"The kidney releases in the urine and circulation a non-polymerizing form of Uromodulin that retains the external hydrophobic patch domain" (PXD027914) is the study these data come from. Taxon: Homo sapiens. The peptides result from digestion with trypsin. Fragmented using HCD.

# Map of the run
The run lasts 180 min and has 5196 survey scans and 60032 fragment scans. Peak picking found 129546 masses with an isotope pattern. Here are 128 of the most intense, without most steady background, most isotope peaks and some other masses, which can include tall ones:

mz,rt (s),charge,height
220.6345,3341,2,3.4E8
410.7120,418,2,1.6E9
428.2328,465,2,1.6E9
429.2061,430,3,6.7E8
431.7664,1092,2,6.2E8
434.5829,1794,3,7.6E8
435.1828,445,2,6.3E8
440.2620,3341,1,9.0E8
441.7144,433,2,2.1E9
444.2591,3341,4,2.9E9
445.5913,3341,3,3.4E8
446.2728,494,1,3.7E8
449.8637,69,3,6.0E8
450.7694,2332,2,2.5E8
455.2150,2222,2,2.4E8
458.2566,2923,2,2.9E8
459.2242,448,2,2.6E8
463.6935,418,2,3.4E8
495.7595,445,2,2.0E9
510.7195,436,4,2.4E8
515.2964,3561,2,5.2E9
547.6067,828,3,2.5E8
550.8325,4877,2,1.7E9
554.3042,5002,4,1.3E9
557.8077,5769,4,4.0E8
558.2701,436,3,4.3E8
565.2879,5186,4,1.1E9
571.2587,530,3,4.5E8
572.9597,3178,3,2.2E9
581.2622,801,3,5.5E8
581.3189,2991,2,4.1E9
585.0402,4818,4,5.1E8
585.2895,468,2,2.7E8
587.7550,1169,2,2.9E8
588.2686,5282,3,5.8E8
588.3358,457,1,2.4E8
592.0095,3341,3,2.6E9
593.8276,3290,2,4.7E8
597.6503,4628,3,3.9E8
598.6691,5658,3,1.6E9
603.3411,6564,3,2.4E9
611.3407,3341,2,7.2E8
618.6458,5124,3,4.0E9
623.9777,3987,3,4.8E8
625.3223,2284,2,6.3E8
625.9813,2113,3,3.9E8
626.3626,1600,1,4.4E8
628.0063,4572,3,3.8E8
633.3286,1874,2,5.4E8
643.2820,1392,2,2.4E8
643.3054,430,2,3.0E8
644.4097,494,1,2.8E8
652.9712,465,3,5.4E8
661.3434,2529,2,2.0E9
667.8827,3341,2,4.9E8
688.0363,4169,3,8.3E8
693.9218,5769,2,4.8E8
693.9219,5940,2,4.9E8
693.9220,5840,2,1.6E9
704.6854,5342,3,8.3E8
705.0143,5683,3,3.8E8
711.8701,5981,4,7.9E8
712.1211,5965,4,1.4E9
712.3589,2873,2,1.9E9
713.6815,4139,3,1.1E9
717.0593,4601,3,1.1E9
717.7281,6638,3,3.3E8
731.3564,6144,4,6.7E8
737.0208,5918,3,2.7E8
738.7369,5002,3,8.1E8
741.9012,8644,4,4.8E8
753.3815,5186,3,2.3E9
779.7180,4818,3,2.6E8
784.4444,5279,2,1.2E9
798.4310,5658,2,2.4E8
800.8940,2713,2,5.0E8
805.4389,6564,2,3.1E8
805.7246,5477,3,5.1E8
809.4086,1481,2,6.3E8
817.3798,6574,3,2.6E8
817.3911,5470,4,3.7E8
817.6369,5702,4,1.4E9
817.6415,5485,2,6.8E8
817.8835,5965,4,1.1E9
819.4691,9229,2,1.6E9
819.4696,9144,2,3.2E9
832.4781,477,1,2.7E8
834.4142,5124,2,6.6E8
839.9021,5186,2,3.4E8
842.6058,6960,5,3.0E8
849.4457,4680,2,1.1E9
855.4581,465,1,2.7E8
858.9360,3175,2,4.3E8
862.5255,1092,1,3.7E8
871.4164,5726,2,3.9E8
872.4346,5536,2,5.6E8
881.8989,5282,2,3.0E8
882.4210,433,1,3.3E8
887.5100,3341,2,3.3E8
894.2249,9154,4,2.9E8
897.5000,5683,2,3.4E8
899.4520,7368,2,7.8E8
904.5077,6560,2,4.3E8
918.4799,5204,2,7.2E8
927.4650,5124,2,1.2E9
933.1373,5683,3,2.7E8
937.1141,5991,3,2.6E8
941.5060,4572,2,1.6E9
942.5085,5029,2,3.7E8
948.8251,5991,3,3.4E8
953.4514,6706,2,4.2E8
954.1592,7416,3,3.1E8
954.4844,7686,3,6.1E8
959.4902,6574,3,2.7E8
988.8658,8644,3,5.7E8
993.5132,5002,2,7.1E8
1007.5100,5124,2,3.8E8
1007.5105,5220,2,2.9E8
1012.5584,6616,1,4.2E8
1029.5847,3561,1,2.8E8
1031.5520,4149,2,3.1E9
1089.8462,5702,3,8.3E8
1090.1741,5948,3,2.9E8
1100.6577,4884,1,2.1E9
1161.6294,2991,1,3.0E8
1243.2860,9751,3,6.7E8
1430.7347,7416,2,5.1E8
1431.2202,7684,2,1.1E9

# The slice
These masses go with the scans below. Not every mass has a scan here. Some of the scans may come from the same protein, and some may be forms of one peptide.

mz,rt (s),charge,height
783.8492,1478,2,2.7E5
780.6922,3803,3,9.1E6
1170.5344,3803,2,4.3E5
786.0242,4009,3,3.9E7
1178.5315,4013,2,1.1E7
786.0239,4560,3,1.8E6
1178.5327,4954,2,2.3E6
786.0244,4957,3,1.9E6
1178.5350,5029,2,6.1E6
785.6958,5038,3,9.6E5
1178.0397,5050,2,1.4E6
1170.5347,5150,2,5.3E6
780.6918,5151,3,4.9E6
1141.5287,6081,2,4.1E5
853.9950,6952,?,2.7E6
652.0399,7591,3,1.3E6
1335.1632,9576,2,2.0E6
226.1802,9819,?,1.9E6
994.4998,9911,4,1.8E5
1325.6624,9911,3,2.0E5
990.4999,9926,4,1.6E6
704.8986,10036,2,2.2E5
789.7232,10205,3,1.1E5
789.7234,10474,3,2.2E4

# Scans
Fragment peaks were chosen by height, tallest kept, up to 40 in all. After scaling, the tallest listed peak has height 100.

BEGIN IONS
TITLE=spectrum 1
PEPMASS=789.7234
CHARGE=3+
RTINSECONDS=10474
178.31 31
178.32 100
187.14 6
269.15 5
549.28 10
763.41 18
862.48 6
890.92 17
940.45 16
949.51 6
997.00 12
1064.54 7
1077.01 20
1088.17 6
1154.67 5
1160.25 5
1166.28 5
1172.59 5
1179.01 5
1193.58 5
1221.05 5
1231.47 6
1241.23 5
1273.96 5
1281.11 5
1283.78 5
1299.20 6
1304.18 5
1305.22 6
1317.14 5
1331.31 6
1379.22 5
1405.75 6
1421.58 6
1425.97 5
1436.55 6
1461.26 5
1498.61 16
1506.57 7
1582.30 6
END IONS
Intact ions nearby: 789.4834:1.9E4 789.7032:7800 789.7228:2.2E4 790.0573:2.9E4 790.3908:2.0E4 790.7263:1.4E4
Ion assignments:
mz,ion
549.28,y4+
763.41,y6+
862.48,y7+
949.51,y8+
1064.54,y9+
890.92,y15++
940.45,y16++
997.00,y17++
1077.01,y18++
187.14,a2+
First choice: LTC[Carbamidomethyl]LVTDLTTYDSVTISWTR and a sodium ion in place of a proton (+21.982 Da), position not fixed by the fragments (prob. 0.40)

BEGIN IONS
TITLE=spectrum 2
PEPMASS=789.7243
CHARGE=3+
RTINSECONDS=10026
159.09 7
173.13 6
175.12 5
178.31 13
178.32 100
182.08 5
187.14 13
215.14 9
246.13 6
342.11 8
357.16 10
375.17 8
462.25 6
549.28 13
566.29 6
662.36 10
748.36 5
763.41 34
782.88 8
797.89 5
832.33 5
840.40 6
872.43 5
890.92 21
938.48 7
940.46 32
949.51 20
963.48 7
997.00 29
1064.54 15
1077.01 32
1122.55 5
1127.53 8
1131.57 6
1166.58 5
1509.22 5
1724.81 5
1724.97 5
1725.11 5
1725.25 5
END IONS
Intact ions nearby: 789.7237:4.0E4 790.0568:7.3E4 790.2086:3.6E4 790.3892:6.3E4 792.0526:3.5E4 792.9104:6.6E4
Ion assignments: no assignments
First choice: none found

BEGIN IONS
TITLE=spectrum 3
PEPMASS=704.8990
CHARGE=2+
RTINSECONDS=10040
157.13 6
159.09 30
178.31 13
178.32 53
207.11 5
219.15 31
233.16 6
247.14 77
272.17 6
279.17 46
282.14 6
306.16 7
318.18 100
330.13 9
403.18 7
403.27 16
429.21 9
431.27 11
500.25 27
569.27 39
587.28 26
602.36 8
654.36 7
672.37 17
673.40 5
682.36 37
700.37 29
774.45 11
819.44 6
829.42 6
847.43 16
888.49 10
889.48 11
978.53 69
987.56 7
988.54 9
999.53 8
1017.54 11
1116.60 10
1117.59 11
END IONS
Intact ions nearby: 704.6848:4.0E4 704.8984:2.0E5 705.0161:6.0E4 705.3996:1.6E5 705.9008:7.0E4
Ion assignments:
mz,ion
279.17,y2+
978.53,y9+
247.14,b2+
318.18,b3+
431.27,b4+
1017.54,b10+
999.53,b10-H2O+
219.15,a2+
403.27,a4+
282.14,int PPS
429.21,int PPSF
500.25,int PPSFA
587.28,int PPSFAS
First choice: VFAIPPSFASIFL (prob. 0.85)

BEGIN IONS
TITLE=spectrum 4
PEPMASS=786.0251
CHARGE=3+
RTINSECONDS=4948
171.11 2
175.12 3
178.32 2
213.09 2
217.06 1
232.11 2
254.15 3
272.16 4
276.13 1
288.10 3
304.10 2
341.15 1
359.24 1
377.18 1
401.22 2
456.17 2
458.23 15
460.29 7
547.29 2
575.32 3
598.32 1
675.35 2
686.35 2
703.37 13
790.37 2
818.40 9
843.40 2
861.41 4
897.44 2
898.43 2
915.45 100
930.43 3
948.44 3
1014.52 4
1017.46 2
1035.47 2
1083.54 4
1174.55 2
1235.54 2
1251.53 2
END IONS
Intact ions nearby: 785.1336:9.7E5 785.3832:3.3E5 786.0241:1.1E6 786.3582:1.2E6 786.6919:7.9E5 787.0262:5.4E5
Ion assignments:
mz,ion
175.12,y1+
359.24,y3+
460.29,y4+
575.32,y5+
703.37,y6+
818.40,y7+
915.45,y8+
458.23,y8++
1014.52,y9+
1174.55,y10+
171.11,b2+
272.16,b3+
547.29,b5+
675.35,b6+
790.37,b7+
861.41,b8+
948.44,b9+
1035.47,b10+
686.35,y6-NH3+
897.44,y8-H2O+
898.43,y8-NH3+
254.15,b3-H2O+
401.22,b4-H2O+
843.40,b8-H2O+
930.43,b9-H2O+
1017.46,b10-H2O+
213.09,int PD
276.13,int FQ
341.15,int PDQ
377.18,int TFQ
456.17,int PDQD
First choice: GLTFQQN[Deamidated]ASSM[Oxidation]C[Carbamidomethyl]VPDQDTAIR (prob. 0.98)

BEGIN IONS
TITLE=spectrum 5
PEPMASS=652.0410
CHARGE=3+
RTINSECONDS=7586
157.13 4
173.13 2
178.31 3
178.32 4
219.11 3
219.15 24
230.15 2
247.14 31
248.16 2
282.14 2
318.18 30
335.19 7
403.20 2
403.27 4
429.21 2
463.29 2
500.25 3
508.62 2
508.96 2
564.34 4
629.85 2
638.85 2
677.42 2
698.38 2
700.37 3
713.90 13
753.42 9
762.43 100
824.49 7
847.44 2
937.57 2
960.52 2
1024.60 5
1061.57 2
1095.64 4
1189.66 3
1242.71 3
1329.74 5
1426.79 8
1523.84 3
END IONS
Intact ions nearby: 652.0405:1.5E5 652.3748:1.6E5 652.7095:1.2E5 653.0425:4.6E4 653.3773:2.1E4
Against scan 3, this peptide measures about 545.32 Da heavier. Recurring here: scan 3's b2+ and b3+. Moved by the same mass: that scan's y2+ to 824.49 (y7+ here), y9+ to 1523.84 (y14+ here).
Ion assignments:
mz,ion
248.16,y2+
335.19,y3+
463.29,y4+
564.34,y5+
677.42,y6+
824.49,y7+
937.57,y8+
1024.60,y9+
1095.64,y10+
1242.71,y11+
1329.74,y12+
1426.79,y13+
713.90,y13++
1523.84,y14+
762.43,y14++
247.14,b2+
318.18,b3+
230.15,y2-H2O+
753.42,y14-H2O++
219.15,a2+
219.11,int FA
282.14,int PPS
403.20,int PSFA
429.21,int PPSF
500.25,int PPSFA
First choice: VFAIPPSFASIFLTKSTK (prob. 0.99)

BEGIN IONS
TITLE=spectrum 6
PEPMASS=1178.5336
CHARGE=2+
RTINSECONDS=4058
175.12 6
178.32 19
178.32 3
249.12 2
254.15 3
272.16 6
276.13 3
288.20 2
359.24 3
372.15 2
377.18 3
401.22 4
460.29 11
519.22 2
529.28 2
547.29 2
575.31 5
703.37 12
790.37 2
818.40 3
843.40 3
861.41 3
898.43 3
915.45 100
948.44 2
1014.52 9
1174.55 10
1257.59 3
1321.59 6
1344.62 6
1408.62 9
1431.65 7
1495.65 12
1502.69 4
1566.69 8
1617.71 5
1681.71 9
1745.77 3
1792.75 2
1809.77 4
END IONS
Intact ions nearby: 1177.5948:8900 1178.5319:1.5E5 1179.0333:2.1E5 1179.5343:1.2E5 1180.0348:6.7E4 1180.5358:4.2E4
Same neutral mass as scan 4, in a different charge state, but 15 min earlier. Recurring here: scan 4's y3+, y4+, y5+, y6+, y7+, y8+, y9+ and y10+.
Ion assignments:
mz,ion
175.12,y1+
288.20,y2+
359.24,y3+
460.29,y4+
575.31,y5+
703.37,y6+
818.40,y7+
915.45,y8+
1014.52,y9+
1174.55,y10+
1321.59,y11+
1408.62,y12+
1495.65,y13+
1566.69,y14+
1681.71,y15+
1809.77,y16+
272.16,b3+
547.29,b5+
790.37,b7+
861.41,b8+
948.44,b9+
898.43,y8-NH3+
1257.59,y11-CH4SO+
1344.62,y12-CH4SO+
1431.65,y13-CH4SO+
1502.69,y14-CH4SO+
1617.71,y15-CH4SO+
1745.77,y16-CH4SO+
1792.75,y16-NH3+
254.15,b3-H2O+
401.22,b4-H2O+
529.28,b5-H2O+
843.40,b8-H2O+
249.12,int TF
276.13,int FQ
372.15,int QQN[Deamidated]
377.18,int TFQ
519.22,int FQQN[Deamidated]
First choice: GLTFQQN[Deamidated]ASSM[Oxidation]C[Carbamidomethyl]VPDQDTAIR (prob. 0.98)

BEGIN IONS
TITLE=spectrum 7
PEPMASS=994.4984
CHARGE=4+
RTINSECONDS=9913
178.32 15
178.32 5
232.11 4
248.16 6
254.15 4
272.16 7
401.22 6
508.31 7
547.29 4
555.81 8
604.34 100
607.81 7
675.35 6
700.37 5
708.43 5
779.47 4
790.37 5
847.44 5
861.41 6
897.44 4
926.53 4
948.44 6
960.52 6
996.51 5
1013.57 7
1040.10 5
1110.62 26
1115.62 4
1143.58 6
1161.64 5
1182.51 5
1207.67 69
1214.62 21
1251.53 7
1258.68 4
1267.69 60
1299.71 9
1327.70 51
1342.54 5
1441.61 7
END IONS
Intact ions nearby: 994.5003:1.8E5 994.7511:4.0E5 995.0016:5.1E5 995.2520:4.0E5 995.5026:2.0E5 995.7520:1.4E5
Compared with scan 4, the neutral mass is about 1618.91 Da heavier. Shared peaks include that scan's b3+, b5+, b6+, b7+, b8+ and b9+. Shifted by that mass, divided by the ion's charge: that scan's y8++ to 1267.69 (y23++ here).
Ion assignments:
mz,ion
248.16,y2+
508.31,y4+
708.43,y6+
779.47,y7+
926.53,y8+
1013.57,y9+
1110.62,y10+
555.81,y10++
1207.67,y11+
604.34,y11++
1040.10,y19++
1161.64,y21++
1267.69,y23++
272.16,b3+
547.29,b5+
675.35,b6+
790.37,b7+
861.41,b8+
948.44,b9+
1182.51,b11+
1342.54,b12+
1441.61,b13+
1258.68,y23-H2O++
254.15,b3-H2O+
401.22,b4-H2O+
First choice: GLTFQQN[Deamidated]ASSM[Oxidation]C[Carbamidomethyl]VPDQDTAIRVFAIPPSFASIFLTK (prob. 0.95)

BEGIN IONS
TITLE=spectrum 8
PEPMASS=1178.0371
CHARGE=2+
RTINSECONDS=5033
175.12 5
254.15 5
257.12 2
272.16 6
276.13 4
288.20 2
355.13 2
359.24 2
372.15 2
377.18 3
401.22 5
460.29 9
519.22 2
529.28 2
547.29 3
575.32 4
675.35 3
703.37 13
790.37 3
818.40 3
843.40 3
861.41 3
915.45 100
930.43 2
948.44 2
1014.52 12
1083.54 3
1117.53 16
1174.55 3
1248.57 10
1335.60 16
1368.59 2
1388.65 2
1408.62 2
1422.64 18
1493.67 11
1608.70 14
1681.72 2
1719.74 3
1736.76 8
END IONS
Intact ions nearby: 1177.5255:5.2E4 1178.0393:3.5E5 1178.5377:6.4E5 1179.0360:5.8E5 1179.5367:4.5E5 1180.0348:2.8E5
Relative to scan 6, the neutral mass is about 0.99 Da lighter. Shared peaks include that scan's y4+, y5+, y6+, y7+, y8+, y9+, y10+ and y12+.
Ion assignments:
mz,ion
175.12,y1+
288.20,y2+
359.24,y3+
460.29,y4+
575.32,y5+
703.37,y6+
818.40,y7+
915.45,y8+
1014.52,y9+
1174.55,y10+
1408.62,y12+
272.16,b3+
547.29,b5+
675.35,b6+
254.15,b3-H2O+
401.22,b4-H2O+
529.28,b5-H2O+
843.40,b8-NH3+
930.43,b9-NH3+
1117.53,b11-CH4SO+
257.12,int QQ
276.13,int FQ
377.18,int TFQ
First choice: GLTFQQNASSM[Oxidation]C[Carbamidomethyl]VPDQDTAIR (prob. 0.99)

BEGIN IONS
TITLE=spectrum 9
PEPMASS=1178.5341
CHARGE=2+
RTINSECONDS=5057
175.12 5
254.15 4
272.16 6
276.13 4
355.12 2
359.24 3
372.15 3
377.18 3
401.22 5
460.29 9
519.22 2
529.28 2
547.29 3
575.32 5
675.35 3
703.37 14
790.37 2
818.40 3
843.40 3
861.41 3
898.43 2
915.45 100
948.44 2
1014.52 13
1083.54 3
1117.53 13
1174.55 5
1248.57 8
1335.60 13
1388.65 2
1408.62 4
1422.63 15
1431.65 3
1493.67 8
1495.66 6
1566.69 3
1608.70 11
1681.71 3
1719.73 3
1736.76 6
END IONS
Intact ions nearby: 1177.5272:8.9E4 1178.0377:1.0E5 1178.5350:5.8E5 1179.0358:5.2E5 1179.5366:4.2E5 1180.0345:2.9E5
Same neutral mass as scan 4, at another charge, but 2 min later. Shared peaks include that scan's y3+, y4+, y5+, y6+, y7+, y8+, y9+ and y10+.
Ion assignments:
mz,ion
175.12,y1+
359.24,y3+
460.29,y4+
575.32,y5+
703.37,y6+
818.40,y7+
915.45,y8+
1014.52,y9+
1174.55,y10+
1408.62,y12+
1495.66,y13+
1566.69,y14+
1681.71,y15+
272.16,b3+
547.29,b5+
675.35,b6+
790.37,b7+
861.41,b8+
948.44,b9+
898.43,y8-NH3+
1431.65,y13-CH4SO+
254.15,b3-H2O+
401.22,b4-H2O+
529.28,b5-H2O+
843.40,b8-H2O+
276.13,int FQ
372.15,int QQN[Deamidated]
377.18,int TFQ
519.22,int FQQN[Deamidated]
First choice: GLTFQQN[Deamidated]ASSM[Oxidation]C[Carbamidomethyl]VPDQDTAIR (prob. 0.99)

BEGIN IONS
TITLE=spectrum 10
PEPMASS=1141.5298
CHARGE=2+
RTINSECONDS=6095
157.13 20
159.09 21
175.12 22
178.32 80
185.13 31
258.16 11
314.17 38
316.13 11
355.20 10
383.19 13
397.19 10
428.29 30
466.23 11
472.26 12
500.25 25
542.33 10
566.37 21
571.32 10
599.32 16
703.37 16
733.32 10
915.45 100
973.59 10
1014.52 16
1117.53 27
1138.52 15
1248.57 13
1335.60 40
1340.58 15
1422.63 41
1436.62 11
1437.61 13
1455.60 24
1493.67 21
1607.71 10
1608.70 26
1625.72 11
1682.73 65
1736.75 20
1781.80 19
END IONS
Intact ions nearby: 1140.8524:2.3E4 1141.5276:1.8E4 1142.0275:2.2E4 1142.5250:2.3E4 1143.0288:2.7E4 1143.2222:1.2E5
Compared with scan 8, this peptide measures about 73.01 Da lighter. The peaks in common include scan 8's y1+, y6+, y8+ and y9+. Shifted by that mass: that scan's y12+ to 1335.60.
Ion assignments:
mz,ion
175.12,y1+
703.37,y6+
915.45,y8+
1014.52,y9+
1117.53,y10+
1248.57,y11+
1335.60,y12+
1422.63,y13+
1493.67,y14+
1607.71,y15+
First choice: GLTFQQNASSMCVPDQDTAIR (prob. 0.99)

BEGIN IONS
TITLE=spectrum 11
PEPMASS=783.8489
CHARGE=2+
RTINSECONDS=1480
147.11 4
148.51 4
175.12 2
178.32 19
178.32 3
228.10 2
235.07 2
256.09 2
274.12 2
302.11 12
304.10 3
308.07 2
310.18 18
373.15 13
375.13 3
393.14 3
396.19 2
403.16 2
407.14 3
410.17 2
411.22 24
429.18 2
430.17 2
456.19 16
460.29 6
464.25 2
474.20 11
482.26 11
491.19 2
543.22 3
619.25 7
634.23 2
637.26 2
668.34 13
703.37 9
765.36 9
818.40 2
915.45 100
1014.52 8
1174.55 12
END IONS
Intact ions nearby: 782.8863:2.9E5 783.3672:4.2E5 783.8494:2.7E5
Compared with scan 8, this peptide measures about 788.38 Da lighter. Shared peaks include scan 8's y1+, y4+, y6+, y7+, y8+, y9+ and y10+.
Ion assignments:
mz,ion
175.12,y1+
460.29,y4+
703.37,y6+
818.40,y7+
915.45,y8+
1014.52,y9+
1174.55,y10+
393.14,b4+
228.10,b3-H2O+
375.13,b4-H2O+
634.23,b6-H2O+
235.07,int SM[Oxidation]
308.07,int M[Oxidation]C[Carbamidomethyl]
407.14,int M[Oxidation]C[Carbamidomethyl]V
First choice: ASSM[Oxidation]C[Carbamidomethyl]VPDQDTAIR (prob. 0.99)

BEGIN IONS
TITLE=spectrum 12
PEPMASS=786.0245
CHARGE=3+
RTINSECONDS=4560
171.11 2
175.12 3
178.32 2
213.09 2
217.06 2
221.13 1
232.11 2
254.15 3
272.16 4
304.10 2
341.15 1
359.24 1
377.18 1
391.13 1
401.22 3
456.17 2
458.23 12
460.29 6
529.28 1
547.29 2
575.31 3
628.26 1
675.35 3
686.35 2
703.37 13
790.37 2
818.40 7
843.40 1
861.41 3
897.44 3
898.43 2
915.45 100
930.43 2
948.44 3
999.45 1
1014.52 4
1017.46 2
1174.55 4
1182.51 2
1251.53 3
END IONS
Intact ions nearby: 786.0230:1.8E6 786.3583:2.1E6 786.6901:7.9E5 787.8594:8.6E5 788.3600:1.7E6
Same neutral mass as scan 6, at another charge, but 8 min later. Shared peaks include that scan's y3+, y4+, y5+, y6+, y7+, y8+, y9+ and y10+.
Ion assignments:
mz,ion
175.12,y1+
359.24,y3+
460.29,y4+
575.31,y5+
703.37,y6+
818.40,y7+
915.45,y8+
458.23,y8++
1014.52,y9+
1174.55,y10+
171.11,b2+
272.16,b3+
547.29,b5+
675.35,b6+
790.37,b7+
861.41,b8+
948.44,b9+
1182.51,b11+
686.35,y6-NH3+
897.44,y8-H2O+
898.43,y8-NH3+
254.15,b3-H2O+
401.22,b4-H2O+
529.28,b5-H2O+
843.40,b8-H2O+
930.43,b9-H2O+
1017.46,b10-H2O+
213.09,int PD
341.15,int PDQ
377.18,int TFQ
456.17,int PDQD
628.26,int PDQDTA
First choice: GLTFQQN[Deamidated]ASSM[Oxidation]C[Carbamidomethyl]VPDQDTAIR (prob. 0.98)

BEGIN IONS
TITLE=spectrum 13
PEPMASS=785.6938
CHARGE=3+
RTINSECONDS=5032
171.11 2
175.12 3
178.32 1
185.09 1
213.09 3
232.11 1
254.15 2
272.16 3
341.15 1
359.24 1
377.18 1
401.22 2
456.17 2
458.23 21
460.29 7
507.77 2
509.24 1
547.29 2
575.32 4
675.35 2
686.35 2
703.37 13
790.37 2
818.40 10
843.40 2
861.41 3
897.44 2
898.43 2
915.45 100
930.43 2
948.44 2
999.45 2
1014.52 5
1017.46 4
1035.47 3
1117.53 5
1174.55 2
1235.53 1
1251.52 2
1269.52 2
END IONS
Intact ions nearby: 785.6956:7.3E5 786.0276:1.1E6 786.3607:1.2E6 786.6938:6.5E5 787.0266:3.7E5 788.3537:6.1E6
The same neutral mass as scan 8, in a different charge state and at about the same time. Shared peaks include scan 8's y3+, y4+, y5+, y6+, y7+, y8+, y9+ and y10+.
Ion assignments:
mz,ion
175.12,y1+
359.24,y3+
460.29,y4+
575.32,y5+
703.37,y6+
818.40,y7+
915.45,y8+
458.23,y8++
1014.52,y9+
507.77,y9++
1174.55,y10+
171.11,b2+
272.16,b3+
547.29,b5+
675.35,b6+
686.35,y6-NH3+
897.44,y8-H2O+
898.43,y8-NH3+
254.15,b3-H2O+
401.22,b4-H2O+
843.40,b8-NH3+
930.43,b9-NH3+
1017.46,b10-NH3+
1117.53,b11-CH4SO+
185.09,int PD-CO
213.09,int PD
341.15,int PDQ
377.18,int TFQ
456.17,int PDQD
First choice: GLTFQQNASSM[Oxidation]C[Carbamidomethyl]VPDQDTAIR (prob. 0.99)

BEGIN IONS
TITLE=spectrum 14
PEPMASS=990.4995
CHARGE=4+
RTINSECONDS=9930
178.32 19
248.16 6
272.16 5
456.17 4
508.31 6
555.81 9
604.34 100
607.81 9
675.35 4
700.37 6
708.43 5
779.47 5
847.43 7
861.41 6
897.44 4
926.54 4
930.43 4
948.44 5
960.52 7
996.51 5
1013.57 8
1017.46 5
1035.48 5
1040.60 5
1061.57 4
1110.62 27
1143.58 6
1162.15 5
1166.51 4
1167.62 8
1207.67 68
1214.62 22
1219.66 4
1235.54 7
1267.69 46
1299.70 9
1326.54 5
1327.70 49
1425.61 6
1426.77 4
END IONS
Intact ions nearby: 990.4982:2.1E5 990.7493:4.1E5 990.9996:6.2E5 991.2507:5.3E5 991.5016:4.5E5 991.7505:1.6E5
Against scan 7, the neutral mass is about 16.00 Da lighter. Shared peaks include that scan's y7+, y8+, y9+, y10+, y10++, y11+, y11++ and y23++. Moved by the same mass: scan 7's b11+ to 1166.51, b12+ to 1326.54, b13+ to 1425.61.
Ion assignments:
mz,ion
248.16,y2+
508.31,y4+
708.43,y6+
779.47,y7+
926.54,y8+
1013.57,y9+
1110.62,y10+
555.81,y10++
1207.67,y11+
604.34,y11++
1267.69,y23++
272.16,b3+
675.35,b6+
861.41,b8+
948.44,b9+
1035.48,b10+
1166.51,b11+
1326.54,b12+
1425.61,b13+
930.43,b9-H2O+
1017.46,b10-H2O+
456.17,int PDQD
First choice: GLTFQQN[Deamidated]ASSMC[Carbamidomethyl]VPDQDTAIRVFAIPPSFASIFLTK (prob. 0.80)

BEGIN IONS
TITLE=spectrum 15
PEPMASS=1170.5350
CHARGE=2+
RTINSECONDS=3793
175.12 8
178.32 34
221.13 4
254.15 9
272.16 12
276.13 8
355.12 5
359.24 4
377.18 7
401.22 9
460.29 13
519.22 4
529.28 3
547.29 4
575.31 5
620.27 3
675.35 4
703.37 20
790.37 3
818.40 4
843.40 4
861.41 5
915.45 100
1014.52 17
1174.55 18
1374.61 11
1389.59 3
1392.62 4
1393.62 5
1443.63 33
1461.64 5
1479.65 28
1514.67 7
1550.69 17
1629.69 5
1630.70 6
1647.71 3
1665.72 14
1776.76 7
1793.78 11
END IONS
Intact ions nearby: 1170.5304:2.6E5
Compared with scan 12, this peptide measures about 16.00 Da lighter. Recurring here: that scan's y3+, y4+, y5+, y6+, y7+, y8+, y9+ and y10+.
Ion assignments:
mz,ion
175.12,y1+
359.24,y3+
460.29,y4+
575.31,y5+
703.37,y6+
818.40,y7+
915.45,y8+
1014.52,y9+
1174.55,y10+
1392.62,y12+
1479.65,y13+
1550.69,y14+
1665.72,y15+
1793.78,y16+
272.16,b3+
547.29,b5+
675.35,b6+
790.37,b7+
861.41,b8+
1374.61,y12-H2O+
1461.64,y13-H2O+
1647.71,y15-H2O+
1776.76,y16-NH3+
254.15,b3-H2O+
401.22,b4-H2O+
529.28,b5-H2O+
843.40,b8-H2O+
276.13,int FQ
377.18,int TFQ
519.22,int FQQN[Deamidated]
1393.62,y12+ iso1
First choice: GLTFQQN[Deamidated]ASSMC[Carbamidomethyl]VPDQDTAIR (prob. 0.99)

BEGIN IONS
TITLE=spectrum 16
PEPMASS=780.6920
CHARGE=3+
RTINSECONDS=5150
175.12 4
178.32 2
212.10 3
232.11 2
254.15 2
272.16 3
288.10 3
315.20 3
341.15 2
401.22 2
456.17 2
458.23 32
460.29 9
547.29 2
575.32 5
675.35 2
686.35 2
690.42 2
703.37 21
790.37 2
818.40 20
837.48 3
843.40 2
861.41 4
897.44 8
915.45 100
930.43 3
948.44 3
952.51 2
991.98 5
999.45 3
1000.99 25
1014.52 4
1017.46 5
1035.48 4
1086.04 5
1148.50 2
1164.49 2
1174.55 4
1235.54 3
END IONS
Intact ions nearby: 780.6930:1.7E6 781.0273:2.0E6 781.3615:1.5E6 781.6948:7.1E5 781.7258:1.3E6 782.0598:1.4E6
The same neutral mass as scan 15, at another charge, but 23 min later. Shared peaks include that scan's y1+, y4+, y5+, y6+, y7+, y8+, y9+ and y10+.
Ion assignments:
mz,ion
175.12,y1+
460.29,y4+
575.32,y5+
703.37,y6+
818.40,y7+
915.45,y8+
458.23,y8++
1014.52,y9+
1174.55,y10+
272.16,b3+
547.29,b5+
675.35,b6+
790.37,b7+
861.41,b8+
948.44,b9+
1035.48,b10+
686.35,y6-NH3+
897.44,y8-H2O+
254.15,b3-H2O+
401.22,b4-H2O+
843.40,b8-H2O+
930.43,b9-H2O+
1017.46,b10-H2O+
1148.50,b11-H2O+
341.15,int PDQ
456.17,int PDQD
First choice: GLTFQQN[Deamidated]ASSMC[Carbamidomethyl]VPDQDTAIR (prob. 0.98)

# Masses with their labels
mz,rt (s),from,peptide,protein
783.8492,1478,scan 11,ASSM[Oxidation]C[Carbamidomethyl]VPDQDTAIR,IGHM (or a close relative)
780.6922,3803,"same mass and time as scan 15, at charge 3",GLTFQQN[Deamidated]ASSMC[Carbamidomethyl]VPDQDTAIR,IGHM (or a close relative)
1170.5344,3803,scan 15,GLTFQQN[Deamidated]ASSMC[Carbamidomethyl]VPDQDTAIR,IGHM (or a close relative)
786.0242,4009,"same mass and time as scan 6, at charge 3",GLTFQQN[Deamidated]ASSM[Oxidation]C[Carbamidomethyl]VPDQDTAIR,IGHM (or a close relative)
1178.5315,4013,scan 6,GLTFQQN[Deamidated]ASSM[Oxidation]C[Carbamidomethyl]VPDQDTAIR,IGHM (or a close relative)
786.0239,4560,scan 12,GLTFQQN[Deamidated]ASSM[Oxidation]C[Carbamidomethyl]VPDQDTAIR,IGHM (or a close relative)
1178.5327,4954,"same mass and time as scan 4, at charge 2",GLTFQQN[Deamidated]ASSM[Oxidation]C[Carbamidomethyl]VPDQDTAIR,IGHM (or a close relative)
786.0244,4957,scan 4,GLTFQQN[Deamidated]ASSM[Oxidation]C[Carbamidomethyl]VPDQDTAIR,IGHM (or a close relative)
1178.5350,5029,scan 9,GLTFQQN[Deamidated]ASSM[Oxidation]C[Carbamidomethyl]VPDQDTAIR,IGHM (or a close relative)
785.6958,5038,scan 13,GLTFQQNASSM[Oxidation]C[Carbamidomethyl]VPDQDTAIR,IGHM (or a close relative)
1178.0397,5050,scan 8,GLTFQQNASSM[Oxidation]C[Carbamidomethyl]VPDQDTAIR,IGHM (or a close relative)
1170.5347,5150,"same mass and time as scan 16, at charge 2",GLTFQQN[Deamidated]ASSMC[Carbamidomethyl]VPDQDTAIR,IGHM (or a close relative)
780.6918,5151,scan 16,GLTFQQN[Deamidated]ASSMC[Carbamidomethyl]VPDQDTAIR,IGHM (or a close relative)
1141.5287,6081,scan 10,GLTFQQNASSMCVPDQDTAIR,IGHM (or a close relative)
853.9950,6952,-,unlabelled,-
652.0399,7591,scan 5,VFAIPPSFASIFLTKSTK,IGHM (or a close relative)
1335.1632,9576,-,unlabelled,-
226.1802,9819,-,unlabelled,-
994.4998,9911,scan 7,GLTFQQN[Deamidated]ASSM[Oxidation]C[Carbamidomethyl]VPDQDTAIRVFAIPPSFASIFLTK,IGHM (or a close relative)
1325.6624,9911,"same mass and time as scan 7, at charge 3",GLTFQQN[Deamidated]ASSM[Oxidation]C[Carbamidomethyl]VPDQDTAIRVFAIPPSFASIFLTK,IGHM (or a close relative)
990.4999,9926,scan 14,GLTFQQN[Deamidated]ASSMC[Carbamidomethyl]VPDQDTAIRVFAIPPSFASIFLTK (uncertain),"IGHM (or a close relative), if the peptide is right"
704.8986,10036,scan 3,VFAIPPSFASIFL,IGHM (or a close relative)
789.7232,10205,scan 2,unlabelled,-
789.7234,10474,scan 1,LTC[Carbamidomethyl]LVTDLTTYDSVTISWTR with a sodium ion in place of a proton (+21.982 Da) (unlocalised) (only a guess),"IGHM (or a close relative), if the peptide is right"

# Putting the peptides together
- Scans 3, 4, 5, 6, 7, 8, 9, 10, 11, 12, 13, 15 and 16: 5 peptides of Immunoglobulin heavy constant mu (IGHM, P01871). These scans cover residues 203-241 of its 474 residues. Each could also come from a close relative. Scans 1 and 14 may belong here too.